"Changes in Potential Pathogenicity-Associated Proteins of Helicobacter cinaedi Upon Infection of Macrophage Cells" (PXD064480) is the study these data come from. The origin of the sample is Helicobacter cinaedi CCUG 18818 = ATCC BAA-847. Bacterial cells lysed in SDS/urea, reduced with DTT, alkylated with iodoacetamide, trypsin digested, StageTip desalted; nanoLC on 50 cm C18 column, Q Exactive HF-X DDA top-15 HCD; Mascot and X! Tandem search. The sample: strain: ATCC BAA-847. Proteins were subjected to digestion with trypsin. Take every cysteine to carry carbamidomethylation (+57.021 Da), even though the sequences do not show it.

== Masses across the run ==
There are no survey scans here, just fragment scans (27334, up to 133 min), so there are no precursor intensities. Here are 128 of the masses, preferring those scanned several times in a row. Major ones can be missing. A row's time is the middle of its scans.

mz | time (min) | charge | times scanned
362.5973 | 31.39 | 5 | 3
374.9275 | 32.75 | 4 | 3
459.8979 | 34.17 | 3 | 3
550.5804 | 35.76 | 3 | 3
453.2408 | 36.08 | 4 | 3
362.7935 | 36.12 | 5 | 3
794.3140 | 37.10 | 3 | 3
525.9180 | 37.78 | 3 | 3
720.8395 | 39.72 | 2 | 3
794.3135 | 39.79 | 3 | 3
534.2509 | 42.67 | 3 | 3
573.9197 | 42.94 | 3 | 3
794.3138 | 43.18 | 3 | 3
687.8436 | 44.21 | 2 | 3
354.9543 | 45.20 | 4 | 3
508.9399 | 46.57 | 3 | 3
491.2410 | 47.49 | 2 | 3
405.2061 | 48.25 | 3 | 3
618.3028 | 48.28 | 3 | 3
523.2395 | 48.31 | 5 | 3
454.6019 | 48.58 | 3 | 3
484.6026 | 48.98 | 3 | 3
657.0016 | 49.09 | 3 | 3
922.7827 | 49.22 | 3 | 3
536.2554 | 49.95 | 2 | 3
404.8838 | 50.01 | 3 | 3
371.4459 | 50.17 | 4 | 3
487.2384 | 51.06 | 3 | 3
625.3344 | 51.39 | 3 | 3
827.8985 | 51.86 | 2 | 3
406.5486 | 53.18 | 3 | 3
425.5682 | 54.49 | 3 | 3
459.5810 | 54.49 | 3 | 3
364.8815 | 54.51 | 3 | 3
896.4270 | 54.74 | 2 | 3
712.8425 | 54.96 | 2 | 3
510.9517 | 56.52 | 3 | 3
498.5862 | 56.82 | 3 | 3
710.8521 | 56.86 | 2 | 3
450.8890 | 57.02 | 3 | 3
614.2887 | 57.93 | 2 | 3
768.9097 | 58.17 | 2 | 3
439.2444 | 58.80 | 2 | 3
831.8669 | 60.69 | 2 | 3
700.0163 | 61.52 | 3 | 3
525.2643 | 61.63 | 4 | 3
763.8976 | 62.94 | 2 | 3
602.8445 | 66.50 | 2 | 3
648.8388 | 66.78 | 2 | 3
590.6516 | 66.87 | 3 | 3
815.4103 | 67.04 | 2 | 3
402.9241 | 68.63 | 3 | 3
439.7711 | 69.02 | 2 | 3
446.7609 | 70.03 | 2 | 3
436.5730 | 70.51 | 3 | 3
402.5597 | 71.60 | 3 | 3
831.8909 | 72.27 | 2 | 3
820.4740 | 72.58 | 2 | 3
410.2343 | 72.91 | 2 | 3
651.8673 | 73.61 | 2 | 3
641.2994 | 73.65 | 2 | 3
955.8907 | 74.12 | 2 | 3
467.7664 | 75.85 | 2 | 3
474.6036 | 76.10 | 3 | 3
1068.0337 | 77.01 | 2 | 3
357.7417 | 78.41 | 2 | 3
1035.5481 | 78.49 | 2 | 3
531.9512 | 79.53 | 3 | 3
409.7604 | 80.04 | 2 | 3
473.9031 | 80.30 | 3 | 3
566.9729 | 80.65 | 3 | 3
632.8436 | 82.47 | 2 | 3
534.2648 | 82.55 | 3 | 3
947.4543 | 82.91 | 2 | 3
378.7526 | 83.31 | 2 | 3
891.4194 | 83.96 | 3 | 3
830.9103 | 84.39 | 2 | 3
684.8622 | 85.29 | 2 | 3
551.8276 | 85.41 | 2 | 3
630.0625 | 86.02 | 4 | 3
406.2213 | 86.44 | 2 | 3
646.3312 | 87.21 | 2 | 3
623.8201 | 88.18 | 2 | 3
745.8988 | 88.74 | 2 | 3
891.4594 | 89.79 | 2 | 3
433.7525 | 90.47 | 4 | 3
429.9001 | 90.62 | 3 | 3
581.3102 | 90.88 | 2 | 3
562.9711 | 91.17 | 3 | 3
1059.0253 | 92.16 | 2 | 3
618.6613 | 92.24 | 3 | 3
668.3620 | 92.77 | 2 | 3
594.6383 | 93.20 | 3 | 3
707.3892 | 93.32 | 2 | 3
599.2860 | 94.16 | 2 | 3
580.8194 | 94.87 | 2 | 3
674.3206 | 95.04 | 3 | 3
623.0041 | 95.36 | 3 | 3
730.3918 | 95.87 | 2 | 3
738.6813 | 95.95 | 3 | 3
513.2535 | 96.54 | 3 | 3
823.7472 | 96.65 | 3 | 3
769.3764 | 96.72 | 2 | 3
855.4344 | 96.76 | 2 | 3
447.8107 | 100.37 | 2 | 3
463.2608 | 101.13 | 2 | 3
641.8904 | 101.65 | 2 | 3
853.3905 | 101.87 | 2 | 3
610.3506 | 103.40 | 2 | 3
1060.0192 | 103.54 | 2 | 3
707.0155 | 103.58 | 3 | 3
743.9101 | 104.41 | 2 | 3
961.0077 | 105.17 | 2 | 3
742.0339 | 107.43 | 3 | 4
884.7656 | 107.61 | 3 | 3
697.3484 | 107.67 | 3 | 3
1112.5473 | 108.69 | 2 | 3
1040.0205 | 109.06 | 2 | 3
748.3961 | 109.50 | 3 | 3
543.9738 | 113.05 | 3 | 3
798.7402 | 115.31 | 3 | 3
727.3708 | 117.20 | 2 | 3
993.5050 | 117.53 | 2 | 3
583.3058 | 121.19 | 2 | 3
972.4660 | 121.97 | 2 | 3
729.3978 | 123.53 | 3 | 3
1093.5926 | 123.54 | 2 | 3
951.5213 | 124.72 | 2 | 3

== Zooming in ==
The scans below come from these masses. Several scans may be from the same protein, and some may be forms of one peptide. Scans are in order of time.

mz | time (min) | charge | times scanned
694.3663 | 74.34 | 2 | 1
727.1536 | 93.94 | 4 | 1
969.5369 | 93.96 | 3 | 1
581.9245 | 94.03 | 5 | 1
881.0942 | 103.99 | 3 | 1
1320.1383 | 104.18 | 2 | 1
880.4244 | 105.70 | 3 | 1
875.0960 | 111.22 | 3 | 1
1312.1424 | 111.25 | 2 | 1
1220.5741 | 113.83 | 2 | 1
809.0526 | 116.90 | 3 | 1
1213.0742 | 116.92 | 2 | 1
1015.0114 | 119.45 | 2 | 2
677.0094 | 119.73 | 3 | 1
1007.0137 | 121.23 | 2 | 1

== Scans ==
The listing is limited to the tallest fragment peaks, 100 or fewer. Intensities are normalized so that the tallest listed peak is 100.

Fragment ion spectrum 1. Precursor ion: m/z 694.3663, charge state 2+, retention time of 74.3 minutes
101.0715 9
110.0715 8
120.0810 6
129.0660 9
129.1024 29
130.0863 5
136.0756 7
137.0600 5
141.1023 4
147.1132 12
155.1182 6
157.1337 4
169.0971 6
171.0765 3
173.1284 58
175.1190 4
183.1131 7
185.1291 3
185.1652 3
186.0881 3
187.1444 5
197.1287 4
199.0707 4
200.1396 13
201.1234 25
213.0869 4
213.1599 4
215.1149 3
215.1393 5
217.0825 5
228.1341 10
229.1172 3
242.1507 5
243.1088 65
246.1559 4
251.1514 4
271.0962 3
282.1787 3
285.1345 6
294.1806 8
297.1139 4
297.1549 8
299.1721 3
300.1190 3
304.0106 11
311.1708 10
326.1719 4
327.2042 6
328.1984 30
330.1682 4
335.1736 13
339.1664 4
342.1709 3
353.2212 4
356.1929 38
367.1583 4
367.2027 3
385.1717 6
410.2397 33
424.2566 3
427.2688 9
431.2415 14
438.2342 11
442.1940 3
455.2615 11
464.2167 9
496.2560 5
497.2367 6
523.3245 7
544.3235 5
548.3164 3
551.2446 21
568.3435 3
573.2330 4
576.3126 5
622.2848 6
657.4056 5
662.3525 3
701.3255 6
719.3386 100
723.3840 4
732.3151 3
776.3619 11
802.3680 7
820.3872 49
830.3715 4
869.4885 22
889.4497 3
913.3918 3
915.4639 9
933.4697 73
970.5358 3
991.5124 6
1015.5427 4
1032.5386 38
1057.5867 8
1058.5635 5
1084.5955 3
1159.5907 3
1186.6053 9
Fragment ions:
147.11 y1 +K
335.17 y3 +GM
464.22 y4 +E
551.24 y5 +S
622.28 y6 +A
719.34 y7 +P
820.39 y8 +T
933.47 y9 +L
1032.54 y10 +V
129.07 b2 +GA
243.11 b3 +N
356.19 b4 +L
455.26 b5 +V
568.34 b6 +L
129.10 y1-H2O
130.09 y1-NH3
701.33 y7-H2O
802.37 y8-H2O
915.46 y9-H2O
339.17 b4-NH3
438.23 b5-NH3
101.07 a2
215.11 a3
328.20 a4
427.27 a5
141.10 int(PA-CO)
169.10 int(PA)
185.17 int(LV-CO)
186.09 int(AN)
187.14 int(LT-CO)
197.13 int(LT-H2O)
199.07 int(SE-H2O)
200.14 int(NL-CO)
213.16 int(LV)
215.14 int(LT)
217.08 int(SE)
228.13 int(NL)
299.17 int(ANL)
327.20 int(NLV)
385.17 int(PASE)
442.19 int(PASEG)
573.23 int(PASEGM)
Peptide call: GANLVLTPASEGMK - 0.99
From: Cysteine synthase (cysK_2, A0AAI8QFI1)

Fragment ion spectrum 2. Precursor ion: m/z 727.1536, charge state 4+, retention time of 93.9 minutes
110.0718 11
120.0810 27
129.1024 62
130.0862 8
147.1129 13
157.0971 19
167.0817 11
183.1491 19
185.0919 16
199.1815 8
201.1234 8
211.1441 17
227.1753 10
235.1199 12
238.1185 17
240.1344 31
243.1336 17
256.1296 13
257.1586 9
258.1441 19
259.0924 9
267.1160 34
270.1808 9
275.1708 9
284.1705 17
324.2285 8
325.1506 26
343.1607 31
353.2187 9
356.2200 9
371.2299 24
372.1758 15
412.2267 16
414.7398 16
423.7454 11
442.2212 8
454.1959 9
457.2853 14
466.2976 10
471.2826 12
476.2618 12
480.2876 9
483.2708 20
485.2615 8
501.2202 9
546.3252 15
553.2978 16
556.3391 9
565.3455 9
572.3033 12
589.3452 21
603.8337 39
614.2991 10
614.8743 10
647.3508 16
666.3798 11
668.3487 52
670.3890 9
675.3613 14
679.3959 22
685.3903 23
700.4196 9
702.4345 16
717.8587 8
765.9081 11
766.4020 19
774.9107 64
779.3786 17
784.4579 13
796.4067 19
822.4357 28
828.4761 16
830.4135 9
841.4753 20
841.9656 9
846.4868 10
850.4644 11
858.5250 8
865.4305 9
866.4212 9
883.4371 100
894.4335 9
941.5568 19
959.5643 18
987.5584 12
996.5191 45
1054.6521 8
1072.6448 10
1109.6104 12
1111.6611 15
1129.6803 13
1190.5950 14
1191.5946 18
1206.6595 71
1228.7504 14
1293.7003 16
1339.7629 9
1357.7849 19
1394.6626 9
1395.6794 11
Fragment ions:
147.11 y1 +K
284.17 y2 +H
412.23 y4 +GA
483.27 y5 +A
668.35 y7 +GQ
796.41 y8 +Q
883.44 y9 +S
442.22 y9²⁺
996.52 y10 +L
1109.61 y11 +L
1206.66 y12 +P
603.83 y12²⁺
1293.70 y13 +S
647.35 y13²⁺
774.91 y16²⁺ +PSA
258.14 b2 +EK
371.23 b3 +I
846.49 b7
423.75 b7²⁺
959.56 b8 +I
480.29 b8²⁺
1072.64 b9 +I
1129.68 b10 +G
565.35 b10²⁺
1228.75 b11 +V
614.87 b11²⁺
1357.78 b12 +E
679.40 b12²⁺
850.46 b16²⁺
129.10 y1-H2O
130.09 y1-NH3
779.38 y8-NH3
865.43 y9-H2O
866.42 y9-NH3
717.86 y15-NH3²⁺
765.91 y16-H2O²⁺
766.40 y16-NH3²⁺
830.41 y17-H2O²⁺
240.13 b2-H2O
353.22 b3-H2O
700.42 b6-H2O
828.48 b7-H2O
414.74 b7-H2O²⁺
941.56 b8-H2O
471.28 b8-H2O²⁺
1054.65 b9-H2O
1111.66 b10-H2O
556.34 b10-H2O²⁺
1339.76 b12-H2O
670.39 b12-H2O²⁺
841.48 b16-H2O²⁺
841.97 b16-NH3²⁺
157.10 int(GV)
167.08 int(PS-H2O)
183.15 int(IP-CO)
185.09 int(PS)
199.18 int(II-CO)
201.12 int(LS)
211.14 int(IP)
227.18 int(II)
235.12 int(PH)
238.12 int(PSA-H2O)
256.13 int(PSA)
270.18 int(IGV)
324.23 int(PLL)
343.16 int(PSAS)
476.26 int(PHIQ)
553.30 int(PSASPL)
589.35 int(PHIQI)
702.43 int(PHIQII)
110.07 immonium H
Peptide call: EKIPHIQIIGVEPSASPLLSQGQAGAHK - 0.99
From: Cysteine synthase (cysK_2, A0AAI8QFI1)

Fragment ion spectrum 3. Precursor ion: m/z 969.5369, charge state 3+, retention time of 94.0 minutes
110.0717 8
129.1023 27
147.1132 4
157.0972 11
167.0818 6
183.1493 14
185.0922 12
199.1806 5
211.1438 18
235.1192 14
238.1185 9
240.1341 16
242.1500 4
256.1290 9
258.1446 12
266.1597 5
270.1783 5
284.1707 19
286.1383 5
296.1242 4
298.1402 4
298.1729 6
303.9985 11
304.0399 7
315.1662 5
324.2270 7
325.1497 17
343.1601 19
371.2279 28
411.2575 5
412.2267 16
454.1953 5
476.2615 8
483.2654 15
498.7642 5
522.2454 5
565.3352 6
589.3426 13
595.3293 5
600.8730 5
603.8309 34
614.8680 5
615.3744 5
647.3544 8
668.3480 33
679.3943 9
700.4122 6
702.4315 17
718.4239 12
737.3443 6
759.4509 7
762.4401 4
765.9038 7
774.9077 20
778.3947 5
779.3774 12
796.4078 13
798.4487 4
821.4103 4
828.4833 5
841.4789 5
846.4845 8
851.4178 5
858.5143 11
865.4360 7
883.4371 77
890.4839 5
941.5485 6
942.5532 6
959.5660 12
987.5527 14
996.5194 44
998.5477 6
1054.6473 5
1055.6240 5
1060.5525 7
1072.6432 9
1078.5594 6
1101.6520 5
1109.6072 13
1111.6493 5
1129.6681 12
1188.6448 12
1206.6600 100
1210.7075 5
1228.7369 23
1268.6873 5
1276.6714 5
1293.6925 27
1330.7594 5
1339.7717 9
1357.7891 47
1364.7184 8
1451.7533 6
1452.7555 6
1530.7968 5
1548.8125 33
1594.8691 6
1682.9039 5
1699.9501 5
Fragment ions:
147.11 y1 +K
284.17 y2 +H
412.23 y4 +GA
483.27 y5 +A
668.35 y7 +GQ
796.41 y8 +Q
883.44 y9 +S
996.52 y10 +L
498.76 y10²⁺
1109.61 y11 +L
1206.66 y12 +P
603.83 y12²⁺
1293.69 y13 +S
647.35 y13²⁺
1364.72 y14 +A
1451.75 y15 +S
1548.81 y16 +P
774.91 y16²⁺
258.14 b2 +EK
371.23 b3 +I
718.42 b6 +PHI
846.48 b7 +Q
959.57 b8 +I
1072.64 b9 +I
1129.67 b10 +G
565.34 b10²⁺
1228.74 b11 +V
614.87 b11²⁺
1357.79 b12 +E
679.39 b12²⁺
1699.95 b16
129.10 y1-H2O
266.16 y2-H2O
779.38 y8-NH3
865.44 y9-H2O
1188.64 y12-H2O
1276.67 y13-NH3
1530.80 y16-H2O
765.90 y16-H2O²⁺
240.13 b2-H2O
700.41 b6-H2O
828.48 b7-H2O
941.55 b8-H2O
942.55 b8-NH3
1054.65 b9-H2O
1055.62 b9-NH3
1111.65 b10-H2O
1339.77 b12-H2O
762.44 b14-H2O²⁺
1594.87 b15-H2O
798.45 b15-NH3²⁺
1682.90 b16-NH3
841.48 b16-H2O²⁺
890.48 b17-NH3²⁺
157.10 int(GV)
167.08 int(PS-H2O)
183.15 int(IP-CO)
185.09 int(PS)
211.14 int(IP)
235.12 int(PH)
238.12 int(PSA-H2O)
242.15 int(IQ)
256.13 int(PSA)
270.18 int(IGV)
286.14 int(GVE)
298.17 int(SPL)
324.23 int(PLL)
343.16 int(PSAS)
411.26 int(SPLL)
476.26 int(PHIQ)
589.34 int(PHIQI)
702.43 int(PHIQII)
110.07 immonium H
615.37 b11²⁺ iso1
1452.76 y15 iso1
Peptide call: EKIPHIQIIGVEPSASPLLSQGQAGAHK selected as M+1 - 0.99
From: Cysteine synthase (cysK_2, A0AAI8QFI1)

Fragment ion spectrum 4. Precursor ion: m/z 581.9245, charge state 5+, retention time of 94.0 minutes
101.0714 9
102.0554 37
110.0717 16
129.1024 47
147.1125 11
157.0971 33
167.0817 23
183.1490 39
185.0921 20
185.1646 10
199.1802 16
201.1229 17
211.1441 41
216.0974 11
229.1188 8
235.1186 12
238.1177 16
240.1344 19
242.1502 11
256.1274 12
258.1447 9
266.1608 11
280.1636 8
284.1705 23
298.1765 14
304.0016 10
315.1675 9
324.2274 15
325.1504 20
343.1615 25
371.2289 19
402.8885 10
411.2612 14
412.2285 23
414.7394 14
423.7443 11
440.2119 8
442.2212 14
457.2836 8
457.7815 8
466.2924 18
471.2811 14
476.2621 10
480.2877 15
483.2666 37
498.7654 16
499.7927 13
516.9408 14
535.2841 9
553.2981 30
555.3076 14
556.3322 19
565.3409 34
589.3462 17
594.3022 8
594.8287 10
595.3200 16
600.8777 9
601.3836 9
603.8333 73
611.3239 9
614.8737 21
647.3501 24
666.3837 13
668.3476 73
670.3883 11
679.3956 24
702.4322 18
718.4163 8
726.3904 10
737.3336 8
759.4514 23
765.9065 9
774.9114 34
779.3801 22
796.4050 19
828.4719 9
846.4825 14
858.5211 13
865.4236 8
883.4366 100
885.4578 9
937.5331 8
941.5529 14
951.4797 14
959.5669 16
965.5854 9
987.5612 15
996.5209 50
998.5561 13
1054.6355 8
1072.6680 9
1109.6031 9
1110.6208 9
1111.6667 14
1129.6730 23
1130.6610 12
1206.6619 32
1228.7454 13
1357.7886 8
The same neutral mass as scan 2, at another charge and at about the same time. Recurring here: that scan's y9, y9²⁺, y10, y11, y12, y12²⁺, y13²⁺ and y16²⁺.
Fragment ions:
147.11 y1 +K
284.17 y2 +H
412.23 y4 +GA
483.27 y5 +A
611.32 y6 +Q
668.35 y7 +G
796.41 y8 +Q
883.44 y9 +S
442.22 y9²⁺
996.52 y10 +L
498.77 y10²⁺
1109.60 y11 +L
555.31 y11²⁺
1206.66 y12 +P
603.83 y12²⁺
402.89 y12³⁺
647.35 y13²⁺ +S
726.39 y15²⁺ +SA
774.91 y16²⁺ +P
516.94 y16³⁺
258.14 b2 +EK
371.23 b3 +I
718.42 b6 +PHI
846.48 b7 +Q
423.74 b7²⁺
959.57 b8 +I
480.29 b8²⁺
1129.67 b10 +IG
565.34 b10²⁺
1228.75 b11 +V
614.87 b11²⁺
1357.79 b12 +E
679.40 b12²⁺
129.10 y1-H2O
266.16 y2-H2O
594.30 y6-NH3
779.38 y8-NH3
865.42 y9-H2O
594.83 y12-H2O²⁺
595.32 y12-NH3²⁺
765.91 y16-H2O²⁺
240.13 b2-H2O
828.47 b7-H2O
414.74 b7-H2O²⁺
941.55 b8-H2O
471.28 b8-H2O²⁺
1054.64 b9-H2O
1111.67 b10-H2O
556.33 b10-H2O²⁺
670.39 b12-H2O²⁺
1110.62 b21-H2O²⁺
102.06 a1
157.10 int(GV)
167.08 int(PS-H2O)
183.15 int(IP-CO)
185.09 int(PS)
201.12 int(LS)
211.14 int(IP)
216.10 int(SQ)
229.12 int(VE)
235.12 int(PH)
238.12 int(PSA-H2O)
242.15 int(IQ)
256.13 int(PSA)
280.16 int(SPL-H2O)
298.18 int(SPL)
324.23 int(PLL)
343.16 int(PSAS)
411.26 int(SPLL)
440.21 int(PSASP)
476.26 int(PHIQ)
553.30 int(PSASPL)
589.35 int(PHIQI)
702.43 int(PHIQII)
101.07 immonium Q
110.07 immonium H
Peptide call: EKIPHIQIIGVEPSASPLLSQGQAGAHK - 0.99
From: Cysteine synthase (cysK_2, A0AAI8QFI1)

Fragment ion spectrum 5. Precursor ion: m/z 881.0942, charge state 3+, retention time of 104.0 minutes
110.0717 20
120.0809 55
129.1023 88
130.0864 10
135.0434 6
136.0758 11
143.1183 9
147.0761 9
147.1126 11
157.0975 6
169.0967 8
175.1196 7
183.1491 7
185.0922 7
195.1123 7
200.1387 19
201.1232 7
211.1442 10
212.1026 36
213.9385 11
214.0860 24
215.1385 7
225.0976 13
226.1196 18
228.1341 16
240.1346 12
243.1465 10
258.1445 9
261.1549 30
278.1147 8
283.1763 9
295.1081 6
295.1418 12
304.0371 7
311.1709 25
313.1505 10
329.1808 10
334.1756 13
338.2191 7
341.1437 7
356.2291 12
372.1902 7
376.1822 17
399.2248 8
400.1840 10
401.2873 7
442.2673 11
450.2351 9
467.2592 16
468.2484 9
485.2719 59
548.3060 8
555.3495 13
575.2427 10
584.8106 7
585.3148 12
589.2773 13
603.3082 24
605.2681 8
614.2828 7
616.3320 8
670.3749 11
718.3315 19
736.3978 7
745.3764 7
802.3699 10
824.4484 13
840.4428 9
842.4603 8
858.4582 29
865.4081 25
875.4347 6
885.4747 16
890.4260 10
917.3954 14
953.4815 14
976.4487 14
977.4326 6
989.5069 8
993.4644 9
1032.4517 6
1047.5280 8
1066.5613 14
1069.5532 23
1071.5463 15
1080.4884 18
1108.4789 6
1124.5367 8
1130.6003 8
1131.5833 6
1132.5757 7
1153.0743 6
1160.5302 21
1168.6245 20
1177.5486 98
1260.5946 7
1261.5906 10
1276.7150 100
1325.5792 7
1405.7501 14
Fragment ions:
147.11 y1 +K
261.15 y2 +N
376.18 y3 +D
603.31 y5 +NL
718.33 y6 +D
865.41 y7 +F
993.46 y8 +Q
1080.49 y9 +S
1177.55 y10 +P
589.28 y10²⁺
200.14 b2 +AK
329.18 b3 +E
442.27 b4 +I
555.35 b5 +L
670.37 b6 +D
858.46 b8 +ST
1069.55 b10 +PN
1168.62 b11 +V
584.81 b11²⁺
129.10 y1-H2O
130.09 y1-NH3
243.15 y2-H2O
976.45 y8-NH3
1160.53 y10-NH3
311.17 b3-H2O
840.44 b8-H2O
295.14 int(TPN-H2O)
313.15 int(TPN)
400.18 int(STPN)
575.24 int(PSQFD)
120.08 immonium F
585.31 b11²⁺ iso1
Peptide call: AKEILDSTPNVFM[Oxidation]PSQFDNLDNK selected as M+2 - 0.99
From: Cysteine synthase (cysK_2, A0AAI8QFI1)

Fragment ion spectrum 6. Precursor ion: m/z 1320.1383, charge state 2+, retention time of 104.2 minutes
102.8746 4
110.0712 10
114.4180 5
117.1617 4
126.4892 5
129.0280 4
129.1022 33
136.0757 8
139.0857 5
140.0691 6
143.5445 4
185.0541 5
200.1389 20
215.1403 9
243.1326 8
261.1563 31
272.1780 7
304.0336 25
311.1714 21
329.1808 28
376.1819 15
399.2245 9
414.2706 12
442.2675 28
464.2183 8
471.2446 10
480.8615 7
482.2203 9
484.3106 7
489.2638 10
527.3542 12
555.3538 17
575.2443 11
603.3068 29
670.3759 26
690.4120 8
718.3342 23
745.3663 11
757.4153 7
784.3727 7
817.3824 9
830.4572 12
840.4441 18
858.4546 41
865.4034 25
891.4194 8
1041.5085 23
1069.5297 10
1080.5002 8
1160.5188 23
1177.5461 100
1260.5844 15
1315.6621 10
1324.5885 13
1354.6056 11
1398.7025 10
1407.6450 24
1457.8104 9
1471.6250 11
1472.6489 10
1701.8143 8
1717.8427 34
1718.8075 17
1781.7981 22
Fragment ions:
261.16 y2 +NK
376.18 y3 +D
489.26 y4 +L
603.31 y5 +N
718.33 y6 +D
865.40 y7 +F
1080.50 y9 +SQ
1177.55 y10 +P
1324.59 y11 +M[Oxidation]
1471.63 y12 +F
1781.80 y15 +PNV
891.42 y15²⁺
200.14 b2 +AK
329.18 b3 +E
442.27 b4 +I
555.35 b5 +L
670.38 b6 +D
757.42 b7 +S
858.45 b8 +T
129.10 y1-H2O
1160.52 y10-NH3
1260.58 y11-CH4SO
1407.65 y12-CH4SO
311.17 b3-H2O
840.44 b8-H2O
414.27 a4
527.35 a5
830.46 a8
215.14 int(EI-CO)
243.13 int(EI)
471.24 int(EILD)
484.31 int(KEIL)
575.24 int(PSQFD)
Peptide call: AKEILDSTPNVFM[Oxidation]PSQFDNLDNK - 0.99
From: Cysteine synthase (cysK_2, A0AAI8QFI1)

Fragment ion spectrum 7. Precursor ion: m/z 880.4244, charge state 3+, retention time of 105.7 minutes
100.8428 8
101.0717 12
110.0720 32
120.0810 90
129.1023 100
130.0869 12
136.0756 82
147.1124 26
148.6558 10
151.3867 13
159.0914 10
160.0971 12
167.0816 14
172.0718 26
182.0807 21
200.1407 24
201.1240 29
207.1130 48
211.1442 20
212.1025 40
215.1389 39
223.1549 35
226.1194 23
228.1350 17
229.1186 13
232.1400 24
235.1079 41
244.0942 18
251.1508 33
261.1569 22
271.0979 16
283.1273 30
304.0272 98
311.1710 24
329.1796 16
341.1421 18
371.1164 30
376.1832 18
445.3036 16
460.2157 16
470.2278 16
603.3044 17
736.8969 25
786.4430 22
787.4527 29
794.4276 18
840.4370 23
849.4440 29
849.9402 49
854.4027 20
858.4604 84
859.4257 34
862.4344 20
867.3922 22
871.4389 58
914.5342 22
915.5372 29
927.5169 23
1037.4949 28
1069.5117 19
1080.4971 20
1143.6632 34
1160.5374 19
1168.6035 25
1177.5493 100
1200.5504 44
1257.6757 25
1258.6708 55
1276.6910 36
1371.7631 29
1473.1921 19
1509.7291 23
Same neutral mass as scan 6, in a different charge state, but 2 min later. Shared peaks include that scan's b2, b3, b8, y2, y3, y5, y9 and y10.
Fragment ions:
147.11 y1 +K
261.16 y2 +N
376.18 y3 +D
603.30 y5 +NL
1080.50 y9
1177.55 y10 +P
200.14 b2 +AK
329.18 b3 +E
858.46 b8
1168.60 b11 +PNV
129.10 y1-H2O
130.09 y1-NH3
1160.54 y10-NH3
311.17 b3-H2O
840.44 b8-H2O
101.07 immonium Q
120.08 immonium F
Peptide call: AKEILDSTPNVFM[Oxidation]PSQFDNLDNK - 0.90
From: Cysteine synthase (cysK_2, A0AAI8QFI1)

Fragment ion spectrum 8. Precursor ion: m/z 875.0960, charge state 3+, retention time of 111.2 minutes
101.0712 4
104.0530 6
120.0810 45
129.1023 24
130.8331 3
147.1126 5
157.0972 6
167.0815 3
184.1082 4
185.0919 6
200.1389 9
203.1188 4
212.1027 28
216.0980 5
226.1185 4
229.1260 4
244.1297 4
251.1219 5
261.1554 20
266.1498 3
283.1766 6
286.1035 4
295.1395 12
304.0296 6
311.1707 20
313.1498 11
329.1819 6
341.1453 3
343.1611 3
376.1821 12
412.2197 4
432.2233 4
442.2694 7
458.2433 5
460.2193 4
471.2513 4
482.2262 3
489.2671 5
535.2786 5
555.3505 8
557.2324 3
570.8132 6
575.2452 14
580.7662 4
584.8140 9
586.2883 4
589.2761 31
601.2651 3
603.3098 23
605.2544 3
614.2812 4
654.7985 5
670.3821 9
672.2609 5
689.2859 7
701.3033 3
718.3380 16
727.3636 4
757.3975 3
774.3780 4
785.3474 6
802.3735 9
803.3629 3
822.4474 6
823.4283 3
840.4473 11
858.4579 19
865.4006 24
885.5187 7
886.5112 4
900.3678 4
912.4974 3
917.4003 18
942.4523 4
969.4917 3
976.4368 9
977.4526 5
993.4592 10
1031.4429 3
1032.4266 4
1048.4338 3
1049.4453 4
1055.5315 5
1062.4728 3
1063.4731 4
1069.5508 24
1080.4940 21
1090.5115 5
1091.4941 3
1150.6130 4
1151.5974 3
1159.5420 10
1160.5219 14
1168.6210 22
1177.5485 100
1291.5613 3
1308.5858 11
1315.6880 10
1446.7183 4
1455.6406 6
Compared with scan 7, this peptide measures about 15.99 Da lighter. Shared peaks include that scan's b8, b11, y1, y2, y3, y5, y9 and y10.
Fragment ions:
147.11 y1 +K
261.16 y2 +N
376.18 y3 +D
489.27 y4 +L
603.31 y5 +N
718.34 y6 +D
865.40 y7 +F
993.46 y8 +Q
1080.49 y9 +S
1177.55 y10 +P
589.28 y10²⁺
1308.59 y11 +M
654.80 y11²⁺
1455.64 y12 +F
977.45 y17²⁺
200.14 b2 +AK
329.18 b3 +E
442.27 b4 +I
555.35 b5 +L
670.38 b6 +D
858.46 b8 +ST
1069.55 b10 +PN
535.28 b10²⁺
1168.62 b11 +V
584.81 b11²⁺
1315.69 b12 +F
1446.72 b13 +M
129.10 y1-H2O
244.13 y2-NH3
471.25 y4-H2O
586.29 y5-NH3
701.30 y6-NH3
976.44 y8-NH3
1062.47 y9-H2O
1063.47 y9-NH3
1159.54 y10-H2O
1160.52 y10-NH3
580.77 y10-NH3²⁺
1291.56 y11-NH3
311.17 b3-H2O
840.45 b8-H2O
1150.61 b11-H2O
1151.60 b11-NH3
157.10 int(PS-CO)
167.08 int(PS-H2O)
184.11 int(PN-CO)
185.09 int(PS)
212.10 int(PN)
216.10 int(SQ)
295.14 int(TPN-H2O)
313.15 int(TPN)
343.16 int(DNL)
412.22 int(TPNV)
460.22 int(PSQF)
575.25 int(PSQFD)
689.29 int(PSQFDN)
101.07 immonium Q
104.05 immonium M
120.08 immonium F
Peptide call: AKEILDSTPNVFMPSQFDNLDNK - 0.99
From: Cysteine synthase (cysK_2, A0AAI8QFI1)

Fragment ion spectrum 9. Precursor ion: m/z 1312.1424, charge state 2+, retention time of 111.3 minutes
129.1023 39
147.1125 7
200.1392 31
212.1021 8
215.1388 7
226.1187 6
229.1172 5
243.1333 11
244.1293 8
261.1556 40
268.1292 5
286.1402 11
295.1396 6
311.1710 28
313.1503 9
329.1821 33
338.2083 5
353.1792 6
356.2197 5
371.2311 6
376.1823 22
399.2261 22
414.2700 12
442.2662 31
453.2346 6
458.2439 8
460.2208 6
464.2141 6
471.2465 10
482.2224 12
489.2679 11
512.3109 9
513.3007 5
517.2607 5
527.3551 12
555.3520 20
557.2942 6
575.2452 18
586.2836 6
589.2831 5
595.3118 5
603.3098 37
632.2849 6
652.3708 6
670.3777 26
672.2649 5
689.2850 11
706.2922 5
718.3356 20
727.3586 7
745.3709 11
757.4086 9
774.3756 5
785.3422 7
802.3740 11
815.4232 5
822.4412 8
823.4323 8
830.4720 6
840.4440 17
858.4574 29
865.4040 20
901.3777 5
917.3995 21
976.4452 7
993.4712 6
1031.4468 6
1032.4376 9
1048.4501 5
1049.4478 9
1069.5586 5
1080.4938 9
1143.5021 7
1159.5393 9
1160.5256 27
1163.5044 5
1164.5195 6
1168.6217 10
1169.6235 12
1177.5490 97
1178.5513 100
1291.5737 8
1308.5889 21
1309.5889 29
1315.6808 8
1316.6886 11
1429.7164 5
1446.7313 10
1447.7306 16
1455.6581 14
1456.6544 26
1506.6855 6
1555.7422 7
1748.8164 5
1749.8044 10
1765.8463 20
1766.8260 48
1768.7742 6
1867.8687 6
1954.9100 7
Same neutral mass as scan 8, at another charge and at about the same time. Recurring here: scan 8's y5, y6, y7, y8, y9, y10, y11 and y12.
Fragment ions:
147.11 y1 +K
261.16 y2 +N
376.18 y3 +D
489.27 y4 +L
603.31 y5 +N
718.34 y6 +D
865.40 y7 +F
993.47 y8 +Q
1080.49 y9 +S
1177.55 y10 +P
1308.59 y11 +M
1455.66 y12 +F
200.14 b2 +AK
329.18 b3 +E
442.27 b4 +I
555.35 b5 +L
670.38 b6 +D
757.41 b7 +S
858.46 b8 +T
1069.56 b10 +PN
1168.62 b11 +V
1315.68 b12 +F
1446.73 b13 +M
129.10 y1-H2O
244.13 y2-NH3
586.28 y5-NH3
976.45 y8-NH3
1159.54 y10-H2O
1160.53 y10-NH3
1291.57 y11-NH3
311.17 b3-H2O
652.37 b6-H2O
840.44 b8-H2O
1429.72 b13-NH3
414.27 a4
527.36 a5
212.10 int(PN)
215.14 int(EI-CO)
229.12 int(LD)
243.13 int(EI)
268.13 int(STP-H2O)
286.14 int(STP)
295.14 int(TPN-H2O)
313.15 int(TPN)
338.21 int(EIL-H2O)
356.22 int(EIL)
371.23 int(KEI)
460.22 int(PSQF)
471.25 int(EILD)
575.25 int(PSQFD)
589.28 int(PNVFM)
689.29 int(PSQFDN)
1169.62 b11 iso1
1178.55 y10 iso1
1309.59 y11 iso1
1316.69 b12 iso1
1447.73 b13 iso1
Peptide call: AKEILDSTPNVFMPSQFDNLDNK - 0.99
From: Cysteine synthase (cysK_2, A0AAI8QFI1)

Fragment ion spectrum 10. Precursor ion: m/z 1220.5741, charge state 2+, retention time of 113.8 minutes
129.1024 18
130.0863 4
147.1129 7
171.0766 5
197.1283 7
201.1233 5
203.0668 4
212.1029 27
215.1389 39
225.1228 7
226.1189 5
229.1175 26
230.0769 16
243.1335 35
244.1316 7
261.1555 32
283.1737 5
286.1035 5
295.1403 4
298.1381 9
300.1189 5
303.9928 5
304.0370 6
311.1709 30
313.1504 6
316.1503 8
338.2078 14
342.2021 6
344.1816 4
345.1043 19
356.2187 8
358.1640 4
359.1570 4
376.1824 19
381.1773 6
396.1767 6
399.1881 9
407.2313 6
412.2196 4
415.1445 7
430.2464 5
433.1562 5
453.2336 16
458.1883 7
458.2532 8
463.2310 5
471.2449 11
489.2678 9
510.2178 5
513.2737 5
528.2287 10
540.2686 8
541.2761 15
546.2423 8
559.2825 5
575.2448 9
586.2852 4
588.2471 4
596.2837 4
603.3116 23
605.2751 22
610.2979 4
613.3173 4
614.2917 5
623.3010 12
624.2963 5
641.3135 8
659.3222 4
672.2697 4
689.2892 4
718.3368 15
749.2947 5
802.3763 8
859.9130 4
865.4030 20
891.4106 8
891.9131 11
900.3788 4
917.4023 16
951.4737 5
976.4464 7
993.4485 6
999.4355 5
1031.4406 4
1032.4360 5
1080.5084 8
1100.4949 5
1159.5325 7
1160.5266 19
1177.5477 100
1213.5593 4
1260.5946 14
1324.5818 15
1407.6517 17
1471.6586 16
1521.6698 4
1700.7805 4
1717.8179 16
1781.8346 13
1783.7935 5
Against scan 7, this peptide measures about 199.12 Da lighter. Shared peaks include scan 7's y1, y2, y3, y5 and y10.
Fragment ions:
147.11 y1 +K
261.16 y2 +N
376.18 y3 +D
489.27 y4 +L
603.31 y5 +N
718.34 y6 +D
865.40 y7 +F
1177.55 y10 +PSQ
1324.58 y11 +M[Oxidation]
1471.66 y12 +F
1781.83 y15 +PNV
891.41 y15²⁺
243.13 b2 +EI
356.22 b3 +L
471.24 b4 +D
659.32 b6 +ST
129.10 y1-H2O
130.09 y1-NH3
244.13 y2-NH3
359.16 y3-NH3
586.29 y5-NH3
976.45 y8-NH3
1159.53 y10-H2O
1160.53 y10-NH3
1407.65 y12-CH4SO
1717.82 y15-CH4SO
225.12 b2-H2O
338.21 b3-H2O
453.23 b4-H2O
540.27 b5-H2O
641.31 b6-H2O
951.47 b9-H2O
215.14 a2
201.12 int(LD-CO)
203.07 int(DS)
212.10 int(PN)
229.12 int(LD)
230.08 int(DN)
295.14 int(TPN-H2O)
298.14 int(LDS-H2O)
311.17 int(PNV)
313.15 int(TPN)
316.15 int(LDS)
342.20 int(ILD)
412.22 int(TPNV)
458.19 int(DNLD)
575.24 int(PSQFD)
605.28 int(PNVFM[Oxidation])
689.29 int(PSQFDN)
891.91 y15²⁺ iso1
Peptide call: EILDSTPNVFM[Oxidation]PSQFDNLDNK - 0.99
From: Cysteine synthase (cysK_2, A0AAI8QFI1)

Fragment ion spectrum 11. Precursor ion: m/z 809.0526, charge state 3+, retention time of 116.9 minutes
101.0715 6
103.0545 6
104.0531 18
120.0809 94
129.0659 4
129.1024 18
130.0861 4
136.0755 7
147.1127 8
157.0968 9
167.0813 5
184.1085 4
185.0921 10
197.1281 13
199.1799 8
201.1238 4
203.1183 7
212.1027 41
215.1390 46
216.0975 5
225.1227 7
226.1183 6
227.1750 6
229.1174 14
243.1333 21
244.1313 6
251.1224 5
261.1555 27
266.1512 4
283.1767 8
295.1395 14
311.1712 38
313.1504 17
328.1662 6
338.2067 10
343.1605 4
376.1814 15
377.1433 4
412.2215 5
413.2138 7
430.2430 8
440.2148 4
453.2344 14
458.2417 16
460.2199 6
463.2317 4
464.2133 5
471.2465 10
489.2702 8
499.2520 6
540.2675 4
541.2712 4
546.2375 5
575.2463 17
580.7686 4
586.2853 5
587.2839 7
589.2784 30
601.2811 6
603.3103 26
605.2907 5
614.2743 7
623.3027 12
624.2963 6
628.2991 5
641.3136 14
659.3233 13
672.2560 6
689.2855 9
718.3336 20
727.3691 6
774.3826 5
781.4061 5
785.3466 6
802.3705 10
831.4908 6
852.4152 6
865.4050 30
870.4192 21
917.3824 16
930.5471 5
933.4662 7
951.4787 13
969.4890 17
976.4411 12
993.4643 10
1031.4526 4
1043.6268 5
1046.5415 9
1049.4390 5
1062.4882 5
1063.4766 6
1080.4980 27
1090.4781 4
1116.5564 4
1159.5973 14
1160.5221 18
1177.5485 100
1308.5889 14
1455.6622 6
Fragment ions:
147.11 y1 +K
261.16 y2 +N
376.18 y3 +D
489.27 y4 +L
603.31 y5 +N
718.33 y6 +D
865.41 y7 +F
993.46 y8 +Q
1080.50 y9 +S
1177.55 y10 +P
589.28 y10²⁺
1308.59 y11 +M
1455.66 y12 +F
243.13 b2 +EI
471.25 b4 +LD
659.32 b6 +ST
870.42 b8 +PN
969.49 b9 +V
1116.56 b10 +F
129.10 y1-H2O
130.09 y1-NH3
244.13 y2-NH3
586.29 y5-NH3
976.44 y8-NH3
1062.49 y9-H2O
1063.48 y9-NH3
1160.52 y10-NH3
580.77 y10-NH3²⁺
225.12 b2-H2O
338.21 b3-H2O
453.23 b4-H2O
540.27 b5-H2O
641.31 b6-H2O
852.42 b8-H2O
951.48 b9-H2O
215.14 a2
157.10 int(PS-CO)
167.08 int(PS-H2O)
184.11 int(PN-CO)
185.09 int(PS)
199.18 int(IL-CO)
201.12 int(LD-CO)
212.10 int(PN)
216.10 int(SQ)
227.18 int(IL)
229.12 int(LD)
295.14 int(TPN-H2O)
311.17 int(PNV)
313.15 int(TPN)
343.16 int(DNL)
377.14 int(FDN)
412.22 int(TPNV)
458.24 int(PNVF)
460.22 int(PSQF)
575.25 int(PSQFD)
689.29 int(PSQFDN)
101.07 immonium Q
104.05 immonium M
120.08 immonium F
541.27 b5-H2O iso1
587.28 y5-NH3 iso1
Peptide call: EILDSTPNVFMPSQFDNLDNK selected as M+1 - 0.99
From: Cysteine synthase (cysK_2, A0AAI8QFI1)

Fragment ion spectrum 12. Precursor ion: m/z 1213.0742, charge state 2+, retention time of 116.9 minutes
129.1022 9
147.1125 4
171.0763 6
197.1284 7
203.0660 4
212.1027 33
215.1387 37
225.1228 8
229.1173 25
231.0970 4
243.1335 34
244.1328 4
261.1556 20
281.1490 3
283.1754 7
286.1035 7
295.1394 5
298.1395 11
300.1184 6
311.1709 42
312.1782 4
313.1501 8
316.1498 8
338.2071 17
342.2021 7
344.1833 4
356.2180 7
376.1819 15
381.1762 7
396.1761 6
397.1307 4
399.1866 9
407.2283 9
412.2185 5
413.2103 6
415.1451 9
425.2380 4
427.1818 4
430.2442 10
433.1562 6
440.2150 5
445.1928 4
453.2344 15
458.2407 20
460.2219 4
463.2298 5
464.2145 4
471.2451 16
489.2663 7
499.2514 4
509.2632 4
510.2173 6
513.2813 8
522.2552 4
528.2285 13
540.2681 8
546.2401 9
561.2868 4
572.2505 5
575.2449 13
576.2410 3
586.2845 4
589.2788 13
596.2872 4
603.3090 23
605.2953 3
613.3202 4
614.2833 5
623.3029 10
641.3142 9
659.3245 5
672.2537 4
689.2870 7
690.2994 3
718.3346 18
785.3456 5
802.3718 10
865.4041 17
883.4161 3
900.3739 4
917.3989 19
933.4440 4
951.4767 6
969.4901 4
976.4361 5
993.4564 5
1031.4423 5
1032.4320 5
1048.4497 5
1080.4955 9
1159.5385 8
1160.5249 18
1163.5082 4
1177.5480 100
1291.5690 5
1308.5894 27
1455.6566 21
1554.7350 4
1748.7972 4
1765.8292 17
Fragment ions:
147.11 y1 +K
261.16 y2 +N
376.18 y3 +D
489.27 y4 +L
603.31 y5 +N
718.33 y6 +D
865.40 y7 +F
993.46 y8 +Q
1080.50 y9 +S
1177.55 y10 +P
589.28 y10²⁺
1308.59 y11 +M
1455.66 y12 +F
1554.74 y13 +V
1765.83 y15 +PN
883.42 y15²⁺
243.13 b2 +EI
356.22 b3 +L
471.25 b4 +D
659.32 b6 +ST
969.49 b9 +PNV
129.10 y1-H2O
586.28 y5-NH3
976.44 y8-NH3
1159.54 y10-H2O
1160.52 y10-NH3
1291.57 y11-NH3
1748.80 y15-NH3
225.12 b2-H2O
338.21 b3-H2O
453.23 b4-H2O
540.27 b5-H2O
641.31 b6-H2O
951.48 b9-H2O
215.14 a2
203.07 int(DS)
212.10 int(PN)
229.12 int(LD)
295.14 int(TPN-H2O)
298.14 int(LDS-H2O)
311.17 int(PNV)
313.15 int(TPN)
316.15 int(LDS)
342.20 int(ILD)
412.22 int(TPNV)
458.24 int(PNVF)
460.22 int(PSQF)
575.24 int(PSQFD)
689.29 int(PSQFDN)
Peptide call: EILDSTPNVFMPSQFDNLDNK selected as M+1 - 0.99
From: Cysteine synthase (cysK_2, A0AAI8QFI1)

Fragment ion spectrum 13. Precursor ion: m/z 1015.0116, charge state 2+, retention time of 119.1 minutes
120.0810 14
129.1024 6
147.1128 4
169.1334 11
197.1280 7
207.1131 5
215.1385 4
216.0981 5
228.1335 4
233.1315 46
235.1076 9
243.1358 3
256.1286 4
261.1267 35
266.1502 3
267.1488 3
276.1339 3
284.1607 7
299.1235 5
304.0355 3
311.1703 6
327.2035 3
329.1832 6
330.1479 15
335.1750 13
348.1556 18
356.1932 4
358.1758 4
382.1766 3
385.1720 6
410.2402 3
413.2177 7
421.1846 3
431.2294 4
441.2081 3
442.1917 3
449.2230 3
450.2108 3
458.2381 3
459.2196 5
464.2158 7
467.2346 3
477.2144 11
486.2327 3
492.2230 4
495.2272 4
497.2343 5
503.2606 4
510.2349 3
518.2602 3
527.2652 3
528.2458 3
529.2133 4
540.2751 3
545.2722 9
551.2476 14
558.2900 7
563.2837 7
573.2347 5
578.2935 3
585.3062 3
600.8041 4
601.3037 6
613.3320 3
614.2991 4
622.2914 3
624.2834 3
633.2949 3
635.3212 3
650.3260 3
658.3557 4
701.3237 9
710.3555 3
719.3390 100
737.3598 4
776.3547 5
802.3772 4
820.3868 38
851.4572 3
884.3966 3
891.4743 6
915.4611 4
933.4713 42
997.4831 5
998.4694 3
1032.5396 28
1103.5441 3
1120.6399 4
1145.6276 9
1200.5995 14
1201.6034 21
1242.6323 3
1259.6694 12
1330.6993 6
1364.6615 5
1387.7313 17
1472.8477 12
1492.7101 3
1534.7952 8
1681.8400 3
Against scan 1, the neutral mass is about 641.29 Da heavier. Shared peaks include scan 1's y3, y4, y5, y6, y7, y8, y9 and y10. Moved by the same mass: that scan's b3 to 884.40 (b8 here), b4 to 997.48 (b9 here).
Fragment ions:
147.11 y1 +K
335.18 y3 +GM
464.22 y4 +E
551.25 y5 +S
622.29 y6 +A
719.34 y7 +P
820.39 y8 +T
933.47 y9 +L
467.23 y9²⁺
1032.54 y10 +V
1145.63 y11 +L
1259.67 y12 +N
1330.70 y13 +A
1387.73 y14 +G
1534.80 y15 +F
261.13 b2 +M[Oxidation]I
348.16 b3 +S
495.23 b4 +F
884.40 b8
997.48 b9 +L
129.10 y1-H2O
701.32 y7-H2O
802.38 y8-H2O
915.46 y9-H2O
458.24 y9-H2O²⁺
1242.63 y12-NH3
197.13 b2-CH4SO
284.16 b3-CH4SO
330.15 b3-H2O
431.23 b4-CH4SO
477.21 b4-H2O
578.29 b5-CH4SO
624.28 b5-H2O
635.32 b6-CH4SO
233.13 a2
207.11 int(SF-CO)
215.14 int(LT)
228.13 int(NL)
235.11 int(SF)
256.13 int(PAS)
276.13 int(FGA)
327.20 int(NLV)
356.19 int(GANL)
382.18 int(SFF)
385.17 int(PASE)
442.19 int(PASEG)
573.23 int(PASEGM)
120.08 immonium F
Peptide call: M[Oxidation]ISFFGANLVLTPASEGMK - 0.99
From: Cysteine synthase (cysK_2, A0AAI8QFI1)

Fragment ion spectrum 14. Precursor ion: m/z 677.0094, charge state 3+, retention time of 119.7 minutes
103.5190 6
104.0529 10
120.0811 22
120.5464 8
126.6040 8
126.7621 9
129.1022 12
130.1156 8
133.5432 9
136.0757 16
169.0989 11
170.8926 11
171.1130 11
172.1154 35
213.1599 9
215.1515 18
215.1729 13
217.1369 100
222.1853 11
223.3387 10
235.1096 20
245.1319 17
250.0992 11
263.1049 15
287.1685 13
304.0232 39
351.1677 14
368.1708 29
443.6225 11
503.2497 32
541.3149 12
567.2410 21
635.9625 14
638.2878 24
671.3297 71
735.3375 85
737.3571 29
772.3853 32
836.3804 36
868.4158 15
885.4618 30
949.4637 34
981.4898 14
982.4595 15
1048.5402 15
Fragment ions:
351.17 y3 +GM[Oxidation]K
567.24 y5 +SE
638.29 y6 +A
735.34 y7 +P
368.17 y7²⁺
836.38 y8 +T
949.46 y9 +L
1048.54 y10 +V
245.13 b2 +MI
868.42 b8
981.49 b9 +L
129.10 y1-H2O
503.25 y5-CH4SO
772.39 y8-CH4SO
885.46 y9-CH4SO
217.14 a2
671.33 p-NH3³⁺
169.10 int(PA)
213.16 int(LV)
235.11 int(SF)
104.05 immonium M
120.08 immonium F
Peptide call: MISFFGANLVLTPASEGM[Oxidation]K - 0.99
From: Cysteine synthase (cysK_2, A0AAI8QFI1)

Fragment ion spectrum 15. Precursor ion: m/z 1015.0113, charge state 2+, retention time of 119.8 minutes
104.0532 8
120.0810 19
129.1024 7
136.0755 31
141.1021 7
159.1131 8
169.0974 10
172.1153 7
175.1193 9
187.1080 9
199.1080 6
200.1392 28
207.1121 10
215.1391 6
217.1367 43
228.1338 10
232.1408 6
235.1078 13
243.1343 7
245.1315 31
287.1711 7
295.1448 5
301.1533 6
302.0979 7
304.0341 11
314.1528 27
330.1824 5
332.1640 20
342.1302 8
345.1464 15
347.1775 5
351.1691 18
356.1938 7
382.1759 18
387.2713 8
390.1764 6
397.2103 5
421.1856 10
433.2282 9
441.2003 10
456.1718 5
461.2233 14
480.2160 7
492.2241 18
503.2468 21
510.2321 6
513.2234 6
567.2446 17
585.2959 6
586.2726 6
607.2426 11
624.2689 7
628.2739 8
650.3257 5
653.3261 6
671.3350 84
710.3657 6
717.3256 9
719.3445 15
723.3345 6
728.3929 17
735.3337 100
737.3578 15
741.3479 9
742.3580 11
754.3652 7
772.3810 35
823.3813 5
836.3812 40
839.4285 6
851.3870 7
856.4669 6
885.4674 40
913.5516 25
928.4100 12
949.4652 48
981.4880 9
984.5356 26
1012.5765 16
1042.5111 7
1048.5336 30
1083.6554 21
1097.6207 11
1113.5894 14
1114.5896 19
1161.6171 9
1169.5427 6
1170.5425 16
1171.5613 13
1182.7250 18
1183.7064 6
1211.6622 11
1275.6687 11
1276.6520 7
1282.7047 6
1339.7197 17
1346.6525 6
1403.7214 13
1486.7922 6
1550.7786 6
Same neutral mass as scan 14, at another charge and at about the same time. Shared peaks include that scan's b2, b9, y3, y5, y7, y8, y9 and y10.
Fragment ions:
351.17 y3 +GM[Oxidation]K
480.22 y4 +E
567.24 y5 +S
735.33 y7 +PA
836.38 y8 +T
949.47 y9 +L
1048.53 y10 +V
1161.62 y11 +L
1275.67 y12 +N
1403.72 y14 +GA
1550.78 y15 +F
245.13 b2 +MI
332.16 b3 +S
754.37 b7
981.49 b9 +NL
129.10 y1-H2O
287.17 y3-CH4SO
503.25 y5-CH4SO
671.34 y7-CH4SO
717.33 y7-H2O
772.38 y8-CH4SO
885.47 y9-CH4SO
984.54 y10-CH4SO
1097.62 y11-CH4SO
1211.66 y12-CH4SO
1282.70 y13-CH4SO
1339.72 y14-CH4SO
1486.79 y15-CH4SO
314.15 b3-H2O
461.22 b4-H2O
217.14 a2
356.19 int(GANL)
382.18 int(SFF)
390.18 int(FGAN)
104.05 immonium M
120.08 immonium F
Peptide call: MISFFGANLVLTPASEGM[Oxidation]K - 0.99
From: Cysteine synthase (cysK_2, A0AAI8QFI1)

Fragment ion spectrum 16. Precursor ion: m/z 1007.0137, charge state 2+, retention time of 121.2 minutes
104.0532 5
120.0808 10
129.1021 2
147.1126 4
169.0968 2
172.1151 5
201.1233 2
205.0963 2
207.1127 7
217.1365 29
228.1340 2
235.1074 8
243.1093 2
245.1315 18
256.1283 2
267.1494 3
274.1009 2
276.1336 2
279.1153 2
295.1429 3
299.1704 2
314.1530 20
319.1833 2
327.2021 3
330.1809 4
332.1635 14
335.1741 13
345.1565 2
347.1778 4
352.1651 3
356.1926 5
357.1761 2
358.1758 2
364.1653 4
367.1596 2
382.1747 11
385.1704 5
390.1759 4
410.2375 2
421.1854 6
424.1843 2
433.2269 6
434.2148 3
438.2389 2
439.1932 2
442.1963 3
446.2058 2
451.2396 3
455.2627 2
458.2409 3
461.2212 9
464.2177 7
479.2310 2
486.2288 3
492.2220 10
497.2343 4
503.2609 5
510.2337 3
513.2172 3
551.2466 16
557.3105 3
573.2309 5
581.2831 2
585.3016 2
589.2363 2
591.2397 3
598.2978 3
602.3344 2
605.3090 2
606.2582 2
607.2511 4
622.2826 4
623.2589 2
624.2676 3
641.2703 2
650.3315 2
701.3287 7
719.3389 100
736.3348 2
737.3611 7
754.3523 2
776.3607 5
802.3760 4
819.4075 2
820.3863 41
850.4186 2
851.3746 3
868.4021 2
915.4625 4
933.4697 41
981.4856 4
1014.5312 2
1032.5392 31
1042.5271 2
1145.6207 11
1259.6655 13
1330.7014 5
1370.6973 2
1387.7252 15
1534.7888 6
Relative to scan 14, the neutral mass is about 15.99 Da lighter. Recurring here: that scan's b2, b8 and b9. Moved by the same mass: scan 14's y3 to 335.17, y5 to 551.25, y6 to 622.28, y7 to 719.34, y8 to 820.39.
Fragment ions:
147.11 y1 +K
335.17 y3 +GM
464.22 y4 +E
551.25 y5 +S
622.28 y6 +A
719.34 y7 +P
820.39 y8 +T
933.47 y9 +L
1032.54 y10 +V
1145.62 y11 +L
1259.67 y12 +N
1330.70 y13 +A
1387.73 y14 +G
1534.79 y15 +F
245.13 b2 +MI
332.16 b3 +S
479.23 b4 +F
754.35 b7 +FGA
868.40 b8 +N
981.49 b9 +L
129.10 y1-H2O
446.21 y4-H2O
701.33 y7-H2O
802.38 y8-H2O
915.46 y9-H2O
1014.53 y10-H2O
1370.70 y14-NH3
314.15 b3-H2O
461.22 b4-H2O
851.37 b8-NH3
217.14 a2
451.24 a4
169.10 int(PA)
201.12 int(IS)
205.10 int(FG)
207.11 int(SF-CO)
228.13 int(NL)
235.11 int(SF)
243.11 int(GAN)
256.13 int(PAS)
267.15 int(FF-CO)
274.10 int(SEG)
276.13 int(FGA)
295.14 int(FF)
299.17 int(ANL)
327.20 int(NLV)
352.17 int(FFG)
356.19 int(GANL)
357.18 int(TPAS)
364.17 int(SFF-H2O)
382.17 int(SFF)
385.17 int(PASE)
390.18 int(FGAN)
442.20 int(PASEG)
573.23 int(PASEGM)
104.05 immonium M
120.08 immonium F
Peptide call: MISFFGANLVLTPASEGMK - 0.99
From: Cysteine synthase (cysK_2, A0AAI8QFI1)

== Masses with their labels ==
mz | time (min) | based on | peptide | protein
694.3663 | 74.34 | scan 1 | GANLVLTPASEGMK | Cysteine synthase (A0AAI8QFI1)
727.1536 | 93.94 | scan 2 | EKIPHIQIIGVEPSASPLLSQGQAGAHK | Cysteine synthase (A0AAI8QFI1)
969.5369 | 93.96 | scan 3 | EKIPHIQIIGVEPSASPLLSQGQAGAHK selected as M+1 | Cysteine synthase (A0AAI8QFI1)
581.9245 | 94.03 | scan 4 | EKIPHIQIIGVEPSASPLLSQGQAGAHK | Cysteine synthase (A0AAI8QFI1)
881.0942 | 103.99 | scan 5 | AKEILDSTPNVFM[Oxidation]PSQFDNLDNK selected as M+2 | Cysteine synthase (A0AAI8QFI1)
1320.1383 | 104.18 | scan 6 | AKEILDSTPNVFM[Oxidation]PSQFDNLDNK | Cysteine synthase (A0AAI8QFI1)
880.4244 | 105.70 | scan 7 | AKEILDSTPNVFM[Oxidation]PSQFDNLDNK | Cysteine synthase (A0AAI8QFI1)
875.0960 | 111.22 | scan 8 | AKEILDSTPNVFMPSQFDNLDNK | Cysteine synthase (A0AAI8QFI1)
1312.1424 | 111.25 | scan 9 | AKEILDSTPNVFMPSQFDNLDNK | Cysteine synthase (A0AAI8QFI1)
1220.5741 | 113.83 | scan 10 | EILDSTPNVFM[Oxidation]PSQFDNLDNK | Cysteine synthase (A0AAI8QFI1)
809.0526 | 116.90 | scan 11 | EILDSTPNVFMPSQFDNLDNK selected as M+1 | Cysteine synthase (A0AAI8QFI1)
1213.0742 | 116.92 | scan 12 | EILDSTPNVFMPSQFDNLDNK selected as M+1 | Cysteine synthase (A0AAI8QFI1)
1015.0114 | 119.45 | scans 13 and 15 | M[Oxidation]ISFFGANLVLTPASEGMK | Cysteine synthase (A0AAI8QFI1)
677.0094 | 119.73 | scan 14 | MISFFGANLVLTPASEGM[Oxidation]K | Cysteine synthase (A0AAI8QFI1)
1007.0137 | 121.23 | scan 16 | MISFFGANLVLTPASEGMK | Cysteine synthase (A0AAI8QFI1)

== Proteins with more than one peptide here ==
- Scans 1, 2, 3, 4, 5, 6, 7, 8, 9, 10, 11, 12, 13, 14, 15 and 16: 5 peptides of Cysteine synthase (cysK_2, A0AAI8QFI1). These scans cover residues 101-119, 125-147 and 188-215 of its 301 residues.